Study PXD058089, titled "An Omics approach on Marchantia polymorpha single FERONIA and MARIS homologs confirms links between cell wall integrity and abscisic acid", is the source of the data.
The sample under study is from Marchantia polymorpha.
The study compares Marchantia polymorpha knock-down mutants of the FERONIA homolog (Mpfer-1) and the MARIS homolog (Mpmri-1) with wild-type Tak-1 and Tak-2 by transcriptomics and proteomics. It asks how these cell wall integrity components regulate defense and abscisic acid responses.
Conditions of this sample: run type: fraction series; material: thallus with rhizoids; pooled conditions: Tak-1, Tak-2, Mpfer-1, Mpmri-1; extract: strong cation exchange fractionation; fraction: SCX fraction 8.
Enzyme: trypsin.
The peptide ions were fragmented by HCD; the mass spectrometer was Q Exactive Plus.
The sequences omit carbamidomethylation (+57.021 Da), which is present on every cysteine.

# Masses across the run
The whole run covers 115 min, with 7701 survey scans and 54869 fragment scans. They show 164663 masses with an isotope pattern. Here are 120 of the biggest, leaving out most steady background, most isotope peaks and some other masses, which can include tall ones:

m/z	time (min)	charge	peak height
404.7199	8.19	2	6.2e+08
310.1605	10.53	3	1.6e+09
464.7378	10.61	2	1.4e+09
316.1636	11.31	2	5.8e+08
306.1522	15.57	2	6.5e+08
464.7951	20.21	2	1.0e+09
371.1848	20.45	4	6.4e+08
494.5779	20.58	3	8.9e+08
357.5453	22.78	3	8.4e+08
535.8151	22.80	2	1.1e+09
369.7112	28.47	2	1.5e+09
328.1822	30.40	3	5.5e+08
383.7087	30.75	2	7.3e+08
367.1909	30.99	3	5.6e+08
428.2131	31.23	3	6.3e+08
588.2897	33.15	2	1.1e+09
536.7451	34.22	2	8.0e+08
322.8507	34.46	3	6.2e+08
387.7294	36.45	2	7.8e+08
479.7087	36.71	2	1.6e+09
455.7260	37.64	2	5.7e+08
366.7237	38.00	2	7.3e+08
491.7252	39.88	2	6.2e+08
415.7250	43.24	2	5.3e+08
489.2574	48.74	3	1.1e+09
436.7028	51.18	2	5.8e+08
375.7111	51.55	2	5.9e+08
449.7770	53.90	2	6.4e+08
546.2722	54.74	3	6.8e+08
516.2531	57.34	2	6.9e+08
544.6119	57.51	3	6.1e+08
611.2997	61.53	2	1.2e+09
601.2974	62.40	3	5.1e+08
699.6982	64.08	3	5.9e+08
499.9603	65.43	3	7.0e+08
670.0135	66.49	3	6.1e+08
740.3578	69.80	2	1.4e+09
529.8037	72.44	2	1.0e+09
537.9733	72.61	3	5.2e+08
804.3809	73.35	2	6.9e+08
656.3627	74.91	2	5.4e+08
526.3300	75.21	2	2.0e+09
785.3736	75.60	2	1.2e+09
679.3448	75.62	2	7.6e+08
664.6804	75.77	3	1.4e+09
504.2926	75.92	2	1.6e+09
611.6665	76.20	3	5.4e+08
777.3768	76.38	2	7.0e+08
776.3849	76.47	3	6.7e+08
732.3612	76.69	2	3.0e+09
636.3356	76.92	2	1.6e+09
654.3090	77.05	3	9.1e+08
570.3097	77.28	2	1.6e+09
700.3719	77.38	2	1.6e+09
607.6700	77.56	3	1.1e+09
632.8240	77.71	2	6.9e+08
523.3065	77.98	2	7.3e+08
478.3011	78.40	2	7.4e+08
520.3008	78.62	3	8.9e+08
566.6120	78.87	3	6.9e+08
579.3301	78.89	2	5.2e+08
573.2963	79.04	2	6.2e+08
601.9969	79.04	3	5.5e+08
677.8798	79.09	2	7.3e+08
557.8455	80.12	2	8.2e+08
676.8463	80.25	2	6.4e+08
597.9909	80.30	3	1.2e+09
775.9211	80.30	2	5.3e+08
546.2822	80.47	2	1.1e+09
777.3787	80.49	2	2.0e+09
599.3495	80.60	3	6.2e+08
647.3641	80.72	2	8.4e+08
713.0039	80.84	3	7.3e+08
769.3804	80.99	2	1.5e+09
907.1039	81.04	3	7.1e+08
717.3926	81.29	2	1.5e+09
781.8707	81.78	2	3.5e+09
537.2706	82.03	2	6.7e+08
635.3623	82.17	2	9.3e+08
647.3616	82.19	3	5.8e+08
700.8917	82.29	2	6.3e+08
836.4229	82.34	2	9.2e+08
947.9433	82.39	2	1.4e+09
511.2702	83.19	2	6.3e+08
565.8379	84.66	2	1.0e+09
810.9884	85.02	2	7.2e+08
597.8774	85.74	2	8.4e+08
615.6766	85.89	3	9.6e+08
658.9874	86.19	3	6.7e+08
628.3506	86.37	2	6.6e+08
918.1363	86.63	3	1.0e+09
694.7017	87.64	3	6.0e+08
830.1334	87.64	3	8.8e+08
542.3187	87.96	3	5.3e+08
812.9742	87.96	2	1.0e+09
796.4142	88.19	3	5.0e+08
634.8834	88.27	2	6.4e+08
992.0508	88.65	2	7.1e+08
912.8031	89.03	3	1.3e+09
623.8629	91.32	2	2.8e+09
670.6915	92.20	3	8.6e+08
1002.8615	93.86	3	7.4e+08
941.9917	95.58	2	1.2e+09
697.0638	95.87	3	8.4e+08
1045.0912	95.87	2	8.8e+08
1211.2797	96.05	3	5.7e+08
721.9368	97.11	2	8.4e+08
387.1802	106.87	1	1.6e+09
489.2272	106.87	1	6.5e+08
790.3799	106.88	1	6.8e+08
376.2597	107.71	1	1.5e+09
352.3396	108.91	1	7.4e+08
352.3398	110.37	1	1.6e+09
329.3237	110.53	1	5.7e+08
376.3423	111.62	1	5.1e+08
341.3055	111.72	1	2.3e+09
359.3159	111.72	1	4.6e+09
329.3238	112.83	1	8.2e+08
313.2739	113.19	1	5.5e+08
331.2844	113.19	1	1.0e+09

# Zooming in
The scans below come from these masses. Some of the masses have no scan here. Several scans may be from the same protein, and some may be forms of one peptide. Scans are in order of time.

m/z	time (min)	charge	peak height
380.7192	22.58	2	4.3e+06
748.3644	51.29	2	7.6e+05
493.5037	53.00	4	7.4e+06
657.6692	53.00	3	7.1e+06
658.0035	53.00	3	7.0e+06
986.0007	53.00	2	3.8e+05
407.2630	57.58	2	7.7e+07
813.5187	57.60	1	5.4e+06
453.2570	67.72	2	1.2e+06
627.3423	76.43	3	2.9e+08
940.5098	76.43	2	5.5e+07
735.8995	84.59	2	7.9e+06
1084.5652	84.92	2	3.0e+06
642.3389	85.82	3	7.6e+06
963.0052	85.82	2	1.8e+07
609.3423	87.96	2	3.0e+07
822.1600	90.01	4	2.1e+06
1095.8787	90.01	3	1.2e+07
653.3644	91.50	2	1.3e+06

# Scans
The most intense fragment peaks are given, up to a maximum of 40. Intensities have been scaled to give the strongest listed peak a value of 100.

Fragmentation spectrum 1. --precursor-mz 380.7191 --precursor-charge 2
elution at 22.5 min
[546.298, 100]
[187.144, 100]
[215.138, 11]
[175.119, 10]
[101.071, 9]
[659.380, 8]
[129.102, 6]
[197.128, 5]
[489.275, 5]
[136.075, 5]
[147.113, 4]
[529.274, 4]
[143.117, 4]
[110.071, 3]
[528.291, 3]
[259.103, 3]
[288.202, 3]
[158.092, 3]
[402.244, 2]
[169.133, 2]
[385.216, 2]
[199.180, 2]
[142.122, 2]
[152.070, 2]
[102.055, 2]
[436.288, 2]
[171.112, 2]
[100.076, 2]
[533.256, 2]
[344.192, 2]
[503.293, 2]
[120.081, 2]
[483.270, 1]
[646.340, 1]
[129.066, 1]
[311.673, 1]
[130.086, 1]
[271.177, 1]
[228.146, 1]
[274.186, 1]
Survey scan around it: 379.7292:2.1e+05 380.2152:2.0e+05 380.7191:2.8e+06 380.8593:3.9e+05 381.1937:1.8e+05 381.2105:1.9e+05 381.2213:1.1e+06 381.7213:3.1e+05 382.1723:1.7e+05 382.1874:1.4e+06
Sequences that fit:
- TLGSNIR | 99%
From: V-SNARE coiled-coil homology domain-containing protein (AXG93_4776s1060, A0A176VS82)
Explained peaks:
[546.298, 100] = y5
[187.144, 100] = a2
[215.138, 11] = b2
[175.119, 10] = y1
[101.071, 9] = ?
[659.380, 8] = y6
[129.102, 6] = ?
[197.128, 5] = b2-18
[489.275, 5] = y4
[136.075, 5] = ?
[147.113, 4] = ?
[529.274, 4] = y5-17
[143.117, 4] = int LG-28
[110.071, 3] = ?
[528.291, 3] = y5-18
[259.103, 3] = int GSN
[288.202, 3] = y2
[158.092, 3] = y1-17
[402.244, 2] = y3
[169.133, 2] = ?
[385.216, 2] = y3-17
[199.180, 2] = ?
[142.122, 2] = ?
[152.070, 2] = ?
[102.055, 2] = ?
[436.288, 2] = ?
[171.112, 2] = int LG
[100.076, 2] = ?
[533.256, 2] = ?
[344.192, 2] = ?
[503.293, 2] = ?
[120.081, 2] = ?
[483.270, 1] = ?
[646.340, 1] = ?
[129.066, 1] = ?
[311.673, 1] = ?
[130.086, 1] = ?
[271.177, 1] = y2-17
[228.146, 1] = ?
[274.186, 1] = ?

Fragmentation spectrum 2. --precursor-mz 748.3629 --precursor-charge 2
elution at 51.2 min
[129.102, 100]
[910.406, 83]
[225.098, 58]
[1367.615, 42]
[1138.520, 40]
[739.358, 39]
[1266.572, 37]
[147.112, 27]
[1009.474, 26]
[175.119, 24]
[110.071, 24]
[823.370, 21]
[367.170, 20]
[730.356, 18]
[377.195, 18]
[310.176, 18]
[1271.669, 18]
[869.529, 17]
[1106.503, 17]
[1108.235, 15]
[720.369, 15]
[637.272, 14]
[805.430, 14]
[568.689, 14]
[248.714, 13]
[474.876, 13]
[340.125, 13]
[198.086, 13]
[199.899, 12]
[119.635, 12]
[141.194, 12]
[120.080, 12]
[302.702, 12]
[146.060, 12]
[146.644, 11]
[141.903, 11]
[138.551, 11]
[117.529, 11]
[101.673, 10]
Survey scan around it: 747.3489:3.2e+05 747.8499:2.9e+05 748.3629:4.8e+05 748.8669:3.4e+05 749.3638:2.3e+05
Sequences that fit:
- KTQEVSSVMEMAR | 99%
From: V-SNARE coiled-coil homology domain-containing protein (AXG93_4776s1060, A0A176VS82)
Explained peaks:
[129.102, 100] = ?
[910.406, 83] = y8
[225.098, 58] = ?
[1367.615, 42] = y12
[1138.520, 40] = y10
[739.358, 39] = precursor-18(2+)
[1266.572, 37] = y11
[147.112, 27] = ?
[1009.474, 26] = y9
[175.119, 24] = y1
[110.071, 24] = ?
[823.370, 21] = y7
[367.170, 20] = ?
[730.356, 18] = ?
[377.195, 18] = y3
[310.176, 18] = ?
[1271.669, 18] = ?
[869.529, 17] = ?
[1106.503, 17] = ?
[1108.235, 15] = ?
[720.369, 15] = ?
[637.272, 14] = y5
[805.430, 14] = ?
[568.689, 14] = ?
[248.714, 13] = ?
[474.876, 13] = ?
[340.125, 13] = ?
[198.086, 13] = ?
[199.899, 12] = ?
[119.635, 12] = ?
[141.194, 12] = ?
[120.080, 12] = ?
[302.702, 12] = ?
[146.060, 12] = ?
[146.644, 11] = ?
[141.903, 11] = ?
[138.551, 11] = ?
[117.529, 11] = ?
[101.673, 10] = ?

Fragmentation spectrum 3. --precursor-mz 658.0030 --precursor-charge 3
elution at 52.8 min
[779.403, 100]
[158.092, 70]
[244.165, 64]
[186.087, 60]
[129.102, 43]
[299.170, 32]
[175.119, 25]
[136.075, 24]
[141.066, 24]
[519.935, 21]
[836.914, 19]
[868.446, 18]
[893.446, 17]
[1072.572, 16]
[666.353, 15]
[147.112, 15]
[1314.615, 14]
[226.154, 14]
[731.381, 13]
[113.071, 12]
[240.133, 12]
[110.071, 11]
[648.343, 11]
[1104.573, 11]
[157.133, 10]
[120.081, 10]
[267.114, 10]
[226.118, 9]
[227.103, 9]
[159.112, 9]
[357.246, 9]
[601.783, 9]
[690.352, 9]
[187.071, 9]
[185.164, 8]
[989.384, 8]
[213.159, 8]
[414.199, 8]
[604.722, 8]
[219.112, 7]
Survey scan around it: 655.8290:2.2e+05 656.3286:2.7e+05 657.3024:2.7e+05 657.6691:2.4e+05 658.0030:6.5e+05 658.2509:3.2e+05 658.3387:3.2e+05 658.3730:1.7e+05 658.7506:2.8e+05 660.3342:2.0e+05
Sequences that fit:
- NALDPEVQHVHSASELPK at M+1 | 99%
From: V-SNARE coiled-coil homology domain-containing protein (AXG93_4776s1060, A0A176VS82)
Explained peaks:
[779.403, 100] = y14(2+)
[158.092, 70] = a2
[244.165, 64] = y2
[186.087, 60] = b2
[129.102, 43] = y1-18
[299.170, 32] = b3
[175.119, 25] = ?
[136.075, 24] = ?
[141.066, 24] = ?
[519.935, 21] = ?
[836.914, 19] = y15(2+)
[868.446, 18] = y8
[893.446, 17] = y16(2+)
[1072.572, 16] = ?
[666.353, 15] = y12(2+)
[147.112, 15] = y1
[1314.615, 14] = ?
[226.154, 14] = y2-18
[731.381, 13] = y7
[113.071, 12] = ?
[240.133, 12] = ?
[110.071, 11] = imm. H
[648.343, 11] = ?
[1104.573, 11] = y10
[157.133, 10] = ?
[120.081, 10] = ?
[267.114, 10] = ?
[226.118, 9] = ?
[227.103, 9] = int PE
[159.112, 9] = ?
[357.246, 9] = y3
[601.783, 9] = ?
[690.352, 9] = int PEVQHV
[187.071, 9] = ?
[185.164, 8] = ?
[989.384, 8] = ?
[213.159, 8] = ?
[414.199, 8] = b4
[604.722, 8] = ?
[219.112, 7] = ?

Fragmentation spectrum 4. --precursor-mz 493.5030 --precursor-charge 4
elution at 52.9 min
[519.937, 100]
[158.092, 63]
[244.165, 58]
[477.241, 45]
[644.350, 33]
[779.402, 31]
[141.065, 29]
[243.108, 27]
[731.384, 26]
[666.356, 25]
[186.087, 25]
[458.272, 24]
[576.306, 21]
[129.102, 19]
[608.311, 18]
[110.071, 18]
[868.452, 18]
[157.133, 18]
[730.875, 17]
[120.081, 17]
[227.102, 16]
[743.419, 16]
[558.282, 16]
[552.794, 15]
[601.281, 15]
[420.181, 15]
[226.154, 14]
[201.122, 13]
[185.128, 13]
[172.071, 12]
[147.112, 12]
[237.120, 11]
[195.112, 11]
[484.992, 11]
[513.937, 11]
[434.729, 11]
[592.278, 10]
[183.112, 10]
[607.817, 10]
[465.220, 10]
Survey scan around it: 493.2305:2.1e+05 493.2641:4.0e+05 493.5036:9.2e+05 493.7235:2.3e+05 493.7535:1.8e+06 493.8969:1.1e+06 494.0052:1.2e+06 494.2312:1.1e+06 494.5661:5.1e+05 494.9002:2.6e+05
Sequences that fit:
- NALDPEVQHVHSASELPK | 99%
From: V-SNARE coiled-coil homology domain-containing protein (AXG93_4776s1060, A0A176VS82)
Explained peaks:
[519.937, 100] = y14(3+)
[158.092, 63] = a2
[244.165, 58] = y2
[477.241, 45] = ?
[644.350, 33] = ?
[779.402, 31] = y14(2+)
[141.065, 29] = ?
[243.108, 27] = ?
[731.384, 26] = y7
[666.356, 25] = y12(2+)
[186.087, 25] = b2
[458.272, 24] = ?
[576.306, 21] = ?
[129.102, 19] = y1-18
[608.311, 18] = y11-17(2+)
[110.071, 18] = imm. H
[868.452, 18] = y8
[157.133, 18] = int AL-28
[730.875, 17] = y13(2+)
[120.081, 17] = ?
[227.102, 16] = int PE
[743.419, 16] = ?
[558.282, 16] = y15(3+)
[552.794, 15] = y10(2+)
[601.281, 15] = ?
[420.181, 15] = ?
[226.154, 14] = y2-18
[201.122, 13] = ?
[185.128, 13] = int AL
[172.071, 12] = ?
[147.112, 12] = y1
[237.120, 11] = ?
[195.112, 11] = ?
[484.992, 11] = ?
[513.937, 11] = ?
[434.729, 11] = y8(2+)
[592.278, 10] = ?
[183.112, 10] = ?
[607.817, 10] = y11-18(2+)
[465.220, 10] = ?

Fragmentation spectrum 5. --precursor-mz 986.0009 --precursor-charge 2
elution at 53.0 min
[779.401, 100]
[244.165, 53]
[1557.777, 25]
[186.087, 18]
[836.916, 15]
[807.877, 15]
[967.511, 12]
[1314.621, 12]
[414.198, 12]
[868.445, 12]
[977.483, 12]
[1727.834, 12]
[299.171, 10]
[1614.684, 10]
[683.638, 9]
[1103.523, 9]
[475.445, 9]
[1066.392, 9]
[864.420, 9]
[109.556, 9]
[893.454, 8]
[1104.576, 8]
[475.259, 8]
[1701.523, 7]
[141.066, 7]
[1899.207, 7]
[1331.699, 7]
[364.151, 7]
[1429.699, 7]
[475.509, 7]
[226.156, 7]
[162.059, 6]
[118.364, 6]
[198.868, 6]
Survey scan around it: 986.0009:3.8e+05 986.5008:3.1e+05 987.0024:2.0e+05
The same neutral mass as scan 4, in a different charge state and at about the same time. Shared peaks include scan 4's b2, y2, y8 and y14(2+).
Sequences that fit:
- NALDPEVQHVHSASELPK | 99%
From: V-SNARE coiled-coil homology domain-containing protein (AXG93_4776s1060, A0A176VS82)
Explained peaks:
[779.401, 100] = y14(2+)
[244.165, 53] = y2
[1557.777, 25] = ?
[186.087, 18] = b2
[836.916, 15] = y15(2+)
[807.877, 15] = b15(2+)
[967.511, 12] = y9
[1314.621, 12] = ?
[414.198, 12] = b4
[868.445, 12] = y8
[977.483, 12] = precursor-17(2+)
[1727.834, 12] = b16
[299.171, 10] = b3
[1614.684, 10] = ?
[683.638, 9] = ?
[1103.523, 9] = ?
[475.445, 9] = ?
[1066.392, 9] = ?
[864.420, 9] = b16(2+)
[109.556, 9] = ?
[893.454, 8] = y16(2+)
[1104.576, 8] = y10
[475.259, 8] = y9-18(2+)
[1701.523, 7] = ?
[141.066, 7] = ?
[1899.207, 7] = ?
[1331.699, 7] = y12
[364.151, 7] = ?
[1429.699, 7] = ?
[475.509, 7] = ?
[226.156, 7] = y2-18
[162.059, 6] = ?
[118.364, 6] = ?
[198.868, 6] = ?

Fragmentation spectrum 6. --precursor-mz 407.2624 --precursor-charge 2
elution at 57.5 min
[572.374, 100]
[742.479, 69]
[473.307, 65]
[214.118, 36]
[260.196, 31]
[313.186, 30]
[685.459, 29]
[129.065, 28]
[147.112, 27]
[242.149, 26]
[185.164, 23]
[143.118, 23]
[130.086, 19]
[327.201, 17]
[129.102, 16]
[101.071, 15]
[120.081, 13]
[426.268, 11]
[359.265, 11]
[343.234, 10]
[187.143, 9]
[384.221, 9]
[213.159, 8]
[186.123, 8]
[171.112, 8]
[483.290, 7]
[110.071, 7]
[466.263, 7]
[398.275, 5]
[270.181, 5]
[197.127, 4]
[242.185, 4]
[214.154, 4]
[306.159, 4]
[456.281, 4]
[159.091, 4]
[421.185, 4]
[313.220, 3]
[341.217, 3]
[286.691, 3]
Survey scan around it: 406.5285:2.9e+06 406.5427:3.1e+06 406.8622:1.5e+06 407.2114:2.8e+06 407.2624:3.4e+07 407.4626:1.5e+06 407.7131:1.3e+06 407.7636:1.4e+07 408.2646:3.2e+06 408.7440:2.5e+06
Sequences that fit:
- AGLVNVLK | 99%
From: Nucleosome assembly protein (Mp_6g17990, A0AAF6BT83)
Explained peaks:
[572.374, 100] = y5
[742.479, 69] = y7
[473.307, 65] = y4
[214.118, 36] = int VN
[260.196, 31] = y2
[313.186, 30] = int VNV
[685.459, 29] = y6
[129.065, 28] = b2
[147.112, 27] = y1
[242.149, 26] = b3
[185.164, 23] = int LV-28
[143.118, 23] = int GL-28
[130.086, 19] = y1-17
[327.201, 17] = int LVN
[129.102, 16] = y1-18
[101.071, 15] = a2
[120.081, 13] = ?
[426.268, 11] = int LVNV
[359.265, 11] = y3
[343.234, 10] = y6(2+)
[187.143, 9] = ?
[384.221, 9] = int GLVN
[213.159, 8] = int LV
[186.123, 8] = int VN-28
[171.112, 8] = int GL
[483.290, 7] = ?
[110.071, 7] = ?
[466.263, 7] = ?
[398.275, 5] = ?
[270.181, 5] = int GLV
[197.127, 4] = ?
[242.185, 4] = y2-18
[214.154, 4] = a3
[306.159, 4] = ?
[456.281, 4] = y4-17
[159.091, 4] = ?
[421.185, 4] = ?
[313.220, 3] = a4
[341.217, 3] = b4
[286.691, 3] = y5(2+)

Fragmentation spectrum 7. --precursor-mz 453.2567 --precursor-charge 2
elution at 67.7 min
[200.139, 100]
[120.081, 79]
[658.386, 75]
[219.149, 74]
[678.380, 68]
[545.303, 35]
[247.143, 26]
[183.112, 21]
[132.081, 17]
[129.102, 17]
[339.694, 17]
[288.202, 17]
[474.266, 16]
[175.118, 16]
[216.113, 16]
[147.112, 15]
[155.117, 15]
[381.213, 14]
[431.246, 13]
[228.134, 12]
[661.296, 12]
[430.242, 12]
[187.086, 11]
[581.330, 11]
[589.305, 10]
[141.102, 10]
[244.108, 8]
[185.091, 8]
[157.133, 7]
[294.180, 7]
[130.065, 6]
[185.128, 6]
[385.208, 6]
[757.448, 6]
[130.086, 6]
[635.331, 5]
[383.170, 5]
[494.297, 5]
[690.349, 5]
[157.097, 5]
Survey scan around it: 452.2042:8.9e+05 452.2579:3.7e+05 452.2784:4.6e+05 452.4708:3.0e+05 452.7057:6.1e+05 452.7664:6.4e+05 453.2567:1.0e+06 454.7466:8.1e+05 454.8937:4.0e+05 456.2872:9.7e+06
Sequences that fit:
- NIPSISFK | 95%
From: Serine aminopeptidase S33 domain-containing protein (AXG93_673s1440, A0A176WIL4)
Explained peaks:
[200.139, 100] = a2
[120.081, 79] = imm. F
[658.386, 75] = ?
[219.149, 74] = ?
[678.380, 68] = y6
[545.303, 35] = ?
[247.143, 26] = ?
[183.112, 21] = ?
[132.081, 17] = ?
[129.102, 17] = y1-18
[339.694, 17] = y6(2+)
[288.202, 17] = ?
[474.266, 16] = ?
[175.118, 16] = ?
[216.113, 16] = ?
[147.112, 15] = y1
[155.117, 15] = ?
[381.213, 14] = y3
[431.246, 13] = ?
[228.134, 12] = b2
[661.296, 12] = ?
[430.242, 12] = ?
[187.086, 11] = ?
[581.330, 11] = y5
[589.305, 10] = ?
[141.102, 10] = ?
[244.108, 8] = ?
[185.091, 8] = int PS
[157.133, 7] = ?
[294.180, 7] = y2
[130.065, 6] = ?
[185.128, 6] = ?
[385.208, 6] = int PSIS
[757.448, 6] = ?
[130.086, 6] = y1-17
[635.331, 5] = ?
[383.170, 5] = ?
[494.297, 5] = y4
[690.349, 5] = ?
[157.097, 5] = int PS-28

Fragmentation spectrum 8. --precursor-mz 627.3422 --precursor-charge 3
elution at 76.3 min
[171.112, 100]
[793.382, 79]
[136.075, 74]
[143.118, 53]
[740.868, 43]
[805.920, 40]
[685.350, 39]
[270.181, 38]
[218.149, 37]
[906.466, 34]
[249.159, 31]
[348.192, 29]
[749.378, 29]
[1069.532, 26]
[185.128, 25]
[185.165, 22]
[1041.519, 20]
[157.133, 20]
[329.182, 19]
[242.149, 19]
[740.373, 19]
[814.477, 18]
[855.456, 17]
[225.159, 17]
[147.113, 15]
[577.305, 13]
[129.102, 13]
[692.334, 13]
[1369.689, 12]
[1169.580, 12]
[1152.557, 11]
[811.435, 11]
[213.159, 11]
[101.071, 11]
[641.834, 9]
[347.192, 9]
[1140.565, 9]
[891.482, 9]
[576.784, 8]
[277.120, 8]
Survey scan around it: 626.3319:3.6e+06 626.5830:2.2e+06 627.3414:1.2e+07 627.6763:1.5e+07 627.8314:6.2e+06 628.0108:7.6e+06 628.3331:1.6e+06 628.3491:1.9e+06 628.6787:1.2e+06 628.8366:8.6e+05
Sequences that fit:
- VAVLQSLQTEHDVLEAK | 99%
From: Nucleosome assembly protein (Mp_6g17990, A0AAF6BT83)
Explained peaks:
[171.112, 100] = b2
[793.382, 79] = ?
[136.075, 74] = ?
[143.118, 53] = a2
[740.868, 43] = y13-17(2+)
[805.920, 40] = y14(2+)
[685.350, 39] = y12(2+)
[270.181, 38] = b3
[218.149, 37] = y2
[906.466, 34] = ?
[249.159, 31] = ?
[348.192, 29] = ?
[749.378, 29] = y13(2+)
[1069.532, 26] = ?
[185.128, 25] = ?
[185.165, 22] = int VL-28
[1041.519, 20] = y9
[157.133, 20] = ?
[329.182, 19] = y3-18
[242.149, 19] = int LQ
[740.373, 19] = y13-18(2+)
[814.477, 18] = ?
[855.456, 17] = y15(2+)
[225.159, 17] = ?
[147.113, 15] = y1
[577.305, 13] = ?
[129.102, 13] = y1-18
[692.334, 13] = ?
[1369.689, 12] = y12
[1169.580, 12] = y10
[1152.557, 11] = y10-17
[811.435, 11] = y7
[213.159, 11] = int VL
[101.071, 11] = imm. Q
[641.834, 9] = y11(2+)
[347.192, 9] = y3
[1140.565, 9] = ?
[891.482, 9] = ?
[576.784, 8] = y10-17(2+)
[277.120, 8] = ?

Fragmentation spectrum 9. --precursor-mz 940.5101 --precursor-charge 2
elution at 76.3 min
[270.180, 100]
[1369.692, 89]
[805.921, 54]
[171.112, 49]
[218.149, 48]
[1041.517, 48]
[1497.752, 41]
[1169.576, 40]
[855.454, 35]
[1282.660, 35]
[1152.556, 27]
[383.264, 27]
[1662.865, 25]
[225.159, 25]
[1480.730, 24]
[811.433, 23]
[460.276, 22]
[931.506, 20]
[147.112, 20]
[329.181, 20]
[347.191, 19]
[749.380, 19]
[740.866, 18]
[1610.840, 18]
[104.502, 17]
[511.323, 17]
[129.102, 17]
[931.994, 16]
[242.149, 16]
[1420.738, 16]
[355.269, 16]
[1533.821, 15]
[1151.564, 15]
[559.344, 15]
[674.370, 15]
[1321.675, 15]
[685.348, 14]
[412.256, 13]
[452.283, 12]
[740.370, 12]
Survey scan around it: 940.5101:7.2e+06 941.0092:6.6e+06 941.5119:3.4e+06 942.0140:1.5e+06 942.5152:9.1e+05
The same neutral mass as scan 8, in a different charge state and at about the same time. Recurring here: that scan's y7, y9, y10, y12, y12(2+), y13(2+), y14(2+) and y15(2+).
Sequences that fit:
- VAVLQSLQTEHDVLEAK | 99%
From: Nucleosome assembly protein (Mp_6g17990, A0AAF6BT83)
Explained peaks:
[270.180, 100] = b3
[1369.692, 89] = y12
[805.921, 54] = y14(2+)
[171.112, 49] = b2
[218.149, 48] = y2
[1041.517, 48] = y9
[1497.752, 41] = y13
[1169.576, 40] = y10
[855.454, 35] = y15(2+)
[1282.660, 35] = y11
[1152.556, 27] = y10-17
[383.264, 27] = b4
[1662.865, 25] = b15
[225.159, 25] = ?
[1480.730, 24] = y13-17
[811.433, 23] = y7
[460.276, 22] = y4
[931.506, 20] = precursor-18(2+)
[147.112, 20] = y1
[329.181, 20] = y3-18
[347.191, 19] = y3
[749.380, 19] = y13(2+)
[740.866, 18] = y13-17(2+)
[1610.840, 18] = y14
[104.502, 17] = ?
[511.323, 17] = b5
[129.102, 17] = y1-18
[931.994, 16] = precursor-17(2+)
[242.149, 16] = int LQ
[1420.738, 16] = b13
[355.269, 16] = a4
[1533.821, 15] = b14
[1151.564, 15] = y10-18
[559.344, 15] = y5
[674.370, 15] = y6
[1321.675, 15] = b12
[685.348, 14] = y12(2+)
[412.256, 13] = int AVLQ
[452.283, 12] = ?
[740.370, 12] = y13-18(2+)

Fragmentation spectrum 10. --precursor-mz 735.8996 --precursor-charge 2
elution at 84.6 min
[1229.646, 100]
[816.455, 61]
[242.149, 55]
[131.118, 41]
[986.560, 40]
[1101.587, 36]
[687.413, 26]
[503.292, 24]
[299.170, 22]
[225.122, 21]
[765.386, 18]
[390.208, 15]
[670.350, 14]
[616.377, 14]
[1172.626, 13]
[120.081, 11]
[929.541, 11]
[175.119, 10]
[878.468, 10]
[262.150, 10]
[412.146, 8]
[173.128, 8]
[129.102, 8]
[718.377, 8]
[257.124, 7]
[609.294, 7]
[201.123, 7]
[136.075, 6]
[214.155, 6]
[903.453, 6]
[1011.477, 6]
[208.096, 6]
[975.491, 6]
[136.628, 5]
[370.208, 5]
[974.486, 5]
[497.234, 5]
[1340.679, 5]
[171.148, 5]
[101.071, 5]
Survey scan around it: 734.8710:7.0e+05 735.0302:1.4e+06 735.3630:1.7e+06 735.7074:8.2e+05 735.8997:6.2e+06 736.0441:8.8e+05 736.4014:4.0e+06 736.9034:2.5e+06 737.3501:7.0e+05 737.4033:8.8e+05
Sequences that fit:
- LQGADGIEALLQSR | 99%
From: V-SNARE coiled-coil homology domain-containing protein (AXG93_4776s1060, A0A176VS82)
Explained peaks:
[1229.646, 100] = y12
[816.455, 61] = y7
[242.149, 55] = b2
[131.118, 41] = ?
[986.560, 40] = y9
[1101.587, 36] = y10
[687.413, 26] = y6
[503.292, 24] = y4
[299.170, 22] = b3
[225.122, 21] = b2-17
[765.386, 18] = ?
[390.208, 15] = y3
[670.350, 14] = y13-18(2+)
[616.377, 14] = y5
[1172.626, 13] = y11
[120.081, 11] = ?
[929.541, 11] = y8
[175.119, 10] = y1
[878.468, 10] = ?
[262.150, 10] = y2
[412.146, 8] = ?
[173.128, 8] = ?
[129.102, 8] = ?
[718.377, 8] = ?
[257.124, 7] = int QGA
[609.294, 7] = ?
[201.123, 7] = ?
[136.075, 6] = ?
[214.155, 6] = a2
[903.453, 6] = ?
[1011.477, 6] = ?
[208.096, 6] = ?
[975.491, 6] = ?
[136.628, 5] = ?
[370.208, 5] = b4
[974.486, 5] = ?
[497.234, 5] = ?
[1340.679, 5] = y13-17
[171.148, 5] = ?
[101.071, 5] = imm. Q

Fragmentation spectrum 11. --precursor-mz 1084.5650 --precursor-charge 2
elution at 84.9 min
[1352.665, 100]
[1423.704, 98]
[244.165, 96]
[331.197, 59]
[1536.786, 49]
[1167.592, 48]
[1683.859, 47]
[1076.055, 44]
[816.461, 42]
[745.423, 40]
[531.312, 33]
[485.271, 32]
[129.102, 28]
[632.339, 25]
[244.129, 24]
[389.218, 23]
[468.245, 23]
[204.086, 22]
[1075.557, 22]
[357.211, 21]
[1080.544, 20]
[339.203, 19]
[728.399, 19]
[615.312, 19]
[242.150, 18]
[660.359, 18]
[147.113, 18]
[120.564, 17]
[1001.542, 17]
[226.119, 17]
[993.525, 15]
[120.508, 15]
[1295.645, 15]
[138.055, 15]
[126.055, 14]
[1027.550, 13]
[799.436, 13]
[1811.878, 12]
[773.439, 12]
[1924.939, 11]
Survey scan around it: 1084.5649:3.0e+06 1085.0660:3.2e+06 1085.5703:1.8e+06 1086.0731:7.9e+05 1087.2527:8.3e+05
Sequences that fit:
- DKLQFLAGQSSGYLESLSPK | 99%
From: Nucleosome assembly protein (Mp_6g17990, A0AAF6BT83)
Explained peaks:
[1352.665, 100] = y13
[1423.704, 98] = y14
[244.165, 96] = y2
[331.197, 59] = y3
[1536.786, 49] = y15
[1167.592, 48] = y11
[1683.859, 47] = y16
[1076.055, 44] = precursor-17(2+)
[816.461, 42] = b7
[745.423, 40] = b6
[531.312, 33] = y5
[485.271, 32] = b4
[129.102, 28] = y1-18
[632.339, 25] = b5
[244.129, 24] = b2
[389.218, 23] = int LQF
[468.245, 23] = b4-17
[204.086, 22] = ?
[1075.557, 22] = precursor-18(2+)
[357.211, 21] = b3
[1080.544, 20] = ?
[339.203, 19] = b3-18
[728.399, 19] = b6-17
[615.312, 19] = b5-17
[242.150, 18] = int LQ
[660.359, 18] = y6
[147.113, 18] = y1
[120.564, 17] = ?
[1001.542, 17] = b9
[226.119, 17] = b2-18
[993.525, 15] = y9
[120.508, 15] = ?
[1295.645, 15] = y12
[138.055, 15] = ?
[126.055, 14] = ?
[1027.550, 13] = ?
[799.436, 13] = b7-17
[1811.878, 12] = ?
[773.439, 12] = y7
[1924.939, 11] = ?

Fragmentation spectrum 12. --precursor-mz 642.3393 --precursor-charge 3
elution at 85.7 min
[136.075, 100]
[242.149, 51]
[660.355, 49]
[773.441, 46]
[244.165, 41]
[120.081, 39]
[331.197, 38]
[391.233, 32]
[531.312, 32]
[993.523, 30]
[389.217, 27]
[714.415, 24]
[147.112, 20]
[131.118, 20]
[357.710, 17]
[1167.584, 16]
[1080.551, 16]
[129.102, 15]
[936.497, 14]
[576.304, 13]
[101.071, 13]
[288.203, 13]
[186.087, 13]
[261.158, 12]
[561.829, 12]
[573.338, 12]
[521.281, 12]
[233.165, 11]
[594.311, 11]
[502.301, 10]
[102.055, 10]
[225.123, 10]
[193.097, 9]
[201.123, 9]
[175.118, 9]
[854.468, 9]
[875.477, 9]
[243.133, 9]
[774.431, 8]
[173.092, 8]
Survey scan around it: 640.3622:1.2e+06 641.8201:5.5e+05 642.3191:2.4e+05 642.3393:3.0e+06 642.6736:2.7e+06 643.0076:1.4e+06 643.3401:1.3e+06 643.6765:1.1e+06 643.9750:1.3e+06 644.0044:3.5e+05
Relative to scan 11, this peptide measures about 243.12 Da lighter. Recurring here: scan 11's y1, y2, y3, y5, y6, y7, y9 and y11. Shifted by that mass: that scan's b4 to 242.149 (b2 here), b5 to 389.217 (b3 here), b6 to 502.301 (b4 here), b7 to 573.338 (b5 here).
Sequences that fit:
- LQFLAGQSSGYLESLSPK | 99%
From: Nucleosome assembly protein (Mp_6g17990, A0AAF6BT83)
Explained peaks:
[136.075, 100] = imm. Y
[242.149, 51] = b2
[660.355, 49] = y6
[773.441, 46] = y7
[244.165, 41] = y2
[120.081, 39] = imm. F
[331.197, 38] = y3
[391.233, 32] = ?
[531.312, 32] = y5
[993.523, 30] = y9
[389.217, 27] = b3
[714.415, 24] = ?
[147.112, 20] = y1
[131.118, 20] = ?
[357.710, 17] = ?
[1167.584, 16] = y11
[1080.551, 16] = y10
[129.102, 15] = y1-18
[936.497, 14] = y8
[576.304, 13] = ?
[101.071, 13] = imm. Q
[288.203, 13] = ?
[186.087, 13] = int GQ
[261.158, 12] = int FL
[561.829, 12] = ?
[573.338, 12] = b5
[521.281, 12] = ?
[233.165, 11] = int FL-28
[594.311, 11] = ?
[502.301, 10] = b4
[102.055, 10] = imm. E
[225.123, 10] = b2-17
[193.097, 9] = ?
[201.123, 9] = int SL
[175.118, 9] = ?
[854.468, 9] = ?
[875.477, 9] = ?
[243.133, 9] = int LE
[774.431, 8] = ?
[173.092, 8] = ?

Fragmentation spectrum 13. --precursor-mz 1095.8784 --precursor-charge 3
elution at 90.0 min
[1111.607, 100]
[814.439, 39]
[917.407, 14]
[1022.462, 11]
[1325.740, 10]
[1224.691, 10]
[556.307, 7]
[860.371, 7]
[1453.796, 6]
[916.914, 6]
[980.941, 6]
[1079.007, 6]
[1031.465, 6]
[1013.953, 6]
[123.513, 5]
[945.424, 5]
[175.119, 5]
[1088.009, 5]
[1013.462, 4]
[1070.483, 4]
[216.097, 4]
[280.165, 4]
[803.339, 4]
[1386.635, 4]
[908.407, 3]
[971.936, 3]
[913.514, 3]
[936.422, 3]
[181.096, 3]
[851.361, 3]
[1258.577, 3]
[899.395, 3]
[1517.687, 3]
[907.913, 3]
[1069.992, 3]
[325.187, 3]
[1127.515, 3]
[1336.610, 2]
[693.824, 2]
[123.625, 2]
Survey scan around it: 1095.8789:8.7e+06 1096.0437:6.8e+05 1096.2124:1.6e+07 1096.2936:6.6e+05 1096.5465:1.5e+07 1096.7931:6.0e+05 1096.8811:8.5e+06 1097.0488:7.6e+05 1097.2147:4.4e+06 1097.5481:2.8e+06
Sequences that fit:
- TNTGGSENRPPFQMSDLGATLPTVPGLSAVDR | 90%
From: Nucleosome assembly protein (Mp_6g17990, A0AAF6BT83)
Explained peaks:
[1111.607, 100] = y11
[814.439, 39] = y8
[917.407, 14] = b9
[1022.462, 11] = b20-18(2+)
[1325.740, 10] = y13
[1224.691, 10] = y12
[556.307, 7] = y11(2+)
[860.371, 7] = b16(2+)
[1453.796, 6] = y15
[916.914, 6] = b17(2+)
[980.941, 6] = b19(2+)
[1079.007, 6] = b21-18(2+)
[1031.465, 6] = b20(2+)
[1013.953, 6] = ?
[123.513, 5] = ?
[945.424, 5] = b18(2+)
[175.119, 5] = y1
[1088.009, 5] = b21(2+)
[1013.462, 4] = ?
[1070.483, 4] = ?
[216.097, 4] = b2
[280.165, 4] = ?
[803.339, 4] = ?
[1386.635, 4] = b13
[908.407, 3] = b17-17(2+)
[971.936, 3] = b19-18(2+)
[913.514, 3] = y9
[936.422, 3] = b18-18(2+)
[181.096, 3] = ?
[851.361, 3] = b16-18(2+)
[1258.577, 3] = b12
[899.395, 3] = b9-18
[1517.687, 3] = b14
[907.913, 3] = b17-18(2+)
[1069.992, 3] = ?
[325.187, 3] = ?
[1127.515, 3] = ?
[1336.610, 2] = ?
[693.824, 2] = b13(2+)
[123.625, 2] = ?

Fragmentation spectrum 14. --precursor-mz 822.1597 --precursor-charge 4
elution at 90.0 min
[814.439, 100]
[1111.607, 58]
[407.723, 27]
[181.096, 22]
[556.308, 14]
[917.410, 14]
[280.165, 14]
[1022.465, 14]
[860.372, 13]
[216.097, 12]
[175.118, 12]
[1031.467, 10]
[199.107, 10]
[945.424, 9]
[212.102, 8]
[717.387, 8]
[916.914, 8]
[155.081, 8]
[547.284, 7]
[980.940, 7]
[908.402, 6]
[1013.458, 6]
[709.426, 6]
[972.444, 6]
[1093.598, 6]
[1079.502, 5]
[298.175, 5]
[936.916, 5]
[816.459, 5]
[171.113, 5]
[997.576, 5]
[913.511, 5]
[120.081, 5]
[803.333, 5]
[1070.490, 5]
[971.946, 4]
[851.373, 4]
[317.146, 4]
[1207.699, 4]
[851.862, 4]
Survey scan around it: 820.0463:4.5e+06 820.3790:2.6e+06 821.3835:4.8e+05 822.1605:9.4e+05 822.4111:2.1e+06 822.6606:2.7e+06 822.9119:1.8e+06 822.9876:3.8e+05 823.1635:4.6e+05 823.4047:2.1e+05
Same neutral mass as scan 13, in a different charge state and at about the same time. Shared peaks include that scan's b18(2+), b19(2+), b20(2+), y1, y8, y9, y11 and y11(2+).
Sequences that fit:
- TNTGGSENRPPFQMSDLGATLPTVPGLSAVDR | 90%
From: Nucleosome assembly protein (Mp_6g17990, A0AAF6BT83)
Explained peaks:
[814.439, 100] = y8
[1111.607, 58] = y11
[407.723, 27] = y8(2+)
[181.096, 22] = int PT-18
[556.308, 14] = y11(2+)
[917.410, 14] = b9
[280.165, 14] = int PTV-18
[1022.465, 14] = b20-18(2+)
[860.372, 13] = b16(2+)
[216.097, 12] = b2
[175.118, 12] = y1
[1031.467, 10] = b20(2+)
[199.107, 10] = int PT
[945.424, 9] = b18(2+)
[212.102, 8] = ?
[717.387, 8] = y7
[916.914, 8] = b17(2+)
[155.081, 8] = int PG
[547.284, 7] = y5
[980.940, 7] = b19(2+)
[908.402, 6] = b17-17(2+)
[1013.458, 6] = ?
[709.426, 6] = ?
[972.444, 6] = b19-18(2+) 13C
[1093.598, 6] = y11-18
[1079.502, 5] = b21-17(2+)
[298.175, 5] = int PTV
[936.916, 5] = b18-17(2+)
[816.459, 5] = ?
[171.113, 5] = int LG
[997.576, 5] = ?
[913.511, 5] = y9
[120.081, 5] = imm. F
[803.333, 5] = ?
[1070.490, 5] = ?
[971.946, 4] = b19-18(2+)
[851.373, 4] = b16-18(2+)
[317.146, 4] = b3
[1207.699, 4] = ?
[851.862, 4] = b16-17(2+)

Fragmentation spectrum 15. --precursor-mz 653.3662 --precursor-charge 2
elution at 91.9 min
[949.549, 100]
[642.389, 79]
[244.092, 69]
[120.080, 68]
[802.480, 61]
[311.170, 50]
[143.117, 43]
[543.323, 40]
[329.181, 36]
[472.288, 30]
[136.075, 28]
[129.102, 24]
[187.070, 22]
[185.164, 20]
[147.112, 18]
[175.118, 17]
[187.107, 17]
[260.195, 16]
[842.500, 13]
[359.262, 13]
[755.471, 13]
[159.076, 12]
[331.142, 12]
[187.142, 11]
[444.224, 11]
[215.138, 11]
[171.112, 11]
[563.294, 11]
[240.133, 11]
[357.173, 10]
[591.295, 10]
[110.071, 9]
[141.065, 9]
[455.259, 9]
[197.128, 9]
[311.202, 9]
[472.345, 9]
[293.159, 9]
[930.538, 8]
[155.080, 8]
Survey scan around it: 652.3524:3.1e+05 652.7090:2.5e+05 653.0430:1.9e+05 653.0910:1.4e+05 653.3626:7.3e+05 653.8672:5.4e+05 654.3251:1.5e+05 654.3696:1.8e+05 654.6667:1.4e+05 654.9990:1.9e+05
Sequences that fit:
- ADGIFGCILVLK | 99%
From: V-SNARE coiled-coil homology domain-containing protein (AXG93_4776s1060, A0A176VS82)
Explained peaks:
[949.549, 100] = y8
[642.389, 79] = ?
[244.092, 69] = b3
[120.080, 68] = imm. F
[802.480, 61] = y7
[311.170, 50] = ?
[143.117, 43] = int GI-28
[543.323, 40] = ?
[329.181, 36] = a4
[472.288, 30] = ?
[136.075, 28] = ?
[129.102, 24] = y1-18
[187.070, 22] = b2
[185.164, 20] = ?
[147.112, 18] = y1
[175.118, 17] = ?
[187.107, 17] = ?
[260.195, 16] = y2
[842.500, 13] = ?
[359.262, 13] = y3
[755.471, 13] = ?
[159.076, 12] = a2
[331.142, 12] = int GCI
[187.142, 11] = ?
[444.224, 11] = int GCIL
[215.138, 11] = ?
[171.112, 11] = int GI
[563.294, 11] = ?
[240.133, 11] = ?
[357.173, 10] = b4
[591.295, 10] = ?
[110.071, 9] = ?
[141.065, 9] = ?
[455.259, 9] = ?
[197.128, 9] = ?
[311.202, 9] = ?
[472.345, 9] = y4
[293.159, 9] = ?
[930.538, 8] = ?
[155.080, 8] = ?

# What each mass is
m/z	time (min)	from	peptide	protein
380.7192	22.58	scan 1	TLGSNIR	V-SNARE coiled-coil homology domain-containing protein (A0A176VS82)
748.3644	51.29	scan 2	KTQEVSSVMEMAR	V-SNARE coiled-coil homology domain-containing protein (A0A176VS82)
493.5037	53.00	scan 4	NALDPEVQHVHSASELPK	V-SNARE coiled-coil homology domain-containing protein (A0A176VS82)
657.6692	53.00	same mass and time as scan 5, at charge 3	NALDPEVQHVHSASELPK	V-SNARE coiled-coil homology domain-containing protein (A0A176VS82)
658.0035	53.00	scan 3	NALDPEVQHVHSASELPK at M+1	V-SNARE coiled-coil homology domain-containing protein (A0A176VS82)
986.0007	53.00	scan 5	NALDPEVQHVHSASELPK	V-SNARE coiled-coil homology domain-containing protein (A0A176VS82)
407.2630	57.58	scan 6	AGLVNVLK	Nucleosome assembly protein (A0AAF6BT83)
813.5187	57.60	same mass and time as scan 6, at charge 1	AGLVNVLK	Nucleosome assembly protein (A0AAF6BT83)
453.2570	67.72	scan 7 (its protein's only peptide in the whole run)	NIPSISFK	Serine aminopeptidase S33 domain-containing protein (A0A176WIL4) (rests on one peptide)
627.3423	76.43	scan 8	VAVLQSLQTEHDVLEAK	Nucleosome assembly protein (A0AAF6BT83)
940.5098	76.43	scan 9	VAVLQSLQTEHDVLEAK	Nucleosome assembly protein (A0AAF6BT83)
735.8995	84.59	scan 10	LQGADGIEALLQSR	V-SNARE coiled-coil homology domain-containing protein (A0A176VS82)
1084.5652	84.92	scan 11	DKLQFLAGQSSGYLESLSPK	Nucleosome assembly protein (A0AAF6BT83)
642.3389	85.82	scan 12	LQFLAGQSSGYLESLSPK	Nucleosome assembly protein (A0AAF6BT83)
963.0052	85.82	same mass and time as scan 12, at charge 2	LQFLAGQSSGYLESLSPK	Nucleosome assembly protein (A0AAF6BT83)
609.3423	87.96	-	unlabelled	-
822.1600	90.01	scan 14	TNTGGSENRPPFQMSDLGATLPTVPGLSAVDR	Nucleosome assembly protein (A0AAF6BT83)
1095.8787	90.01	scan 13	TNTGGSENRPPFQMSDLGATLPTVPGLSAVDR	Nucleosome assembly protein (A0AAF6BT83)
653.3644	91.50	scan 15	ADGIFGCILVLK	V-SNARE coiled-coil homology domain-containing protein (A0A176VS82)

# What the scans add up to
- Scans 1, 2, 3, 4, 5, 10 and 15: 5 peptides of V-SNARE coiled-coil homology domain-containing protein (AXG93_4776s1060, A0A176VS82). These scans cover residues 64-77, 605-616, 886-892, 970-987 and 1086-1098 of its 1144 residues.
- Scans 6, 8, 9, 11, 12, 13 and 14: 5 peptides of Nucleosome assembly protein (Mp_6g17990, A0AAF6BT83). These scans cover residues 2-61 and 66-82 of its 400 residues.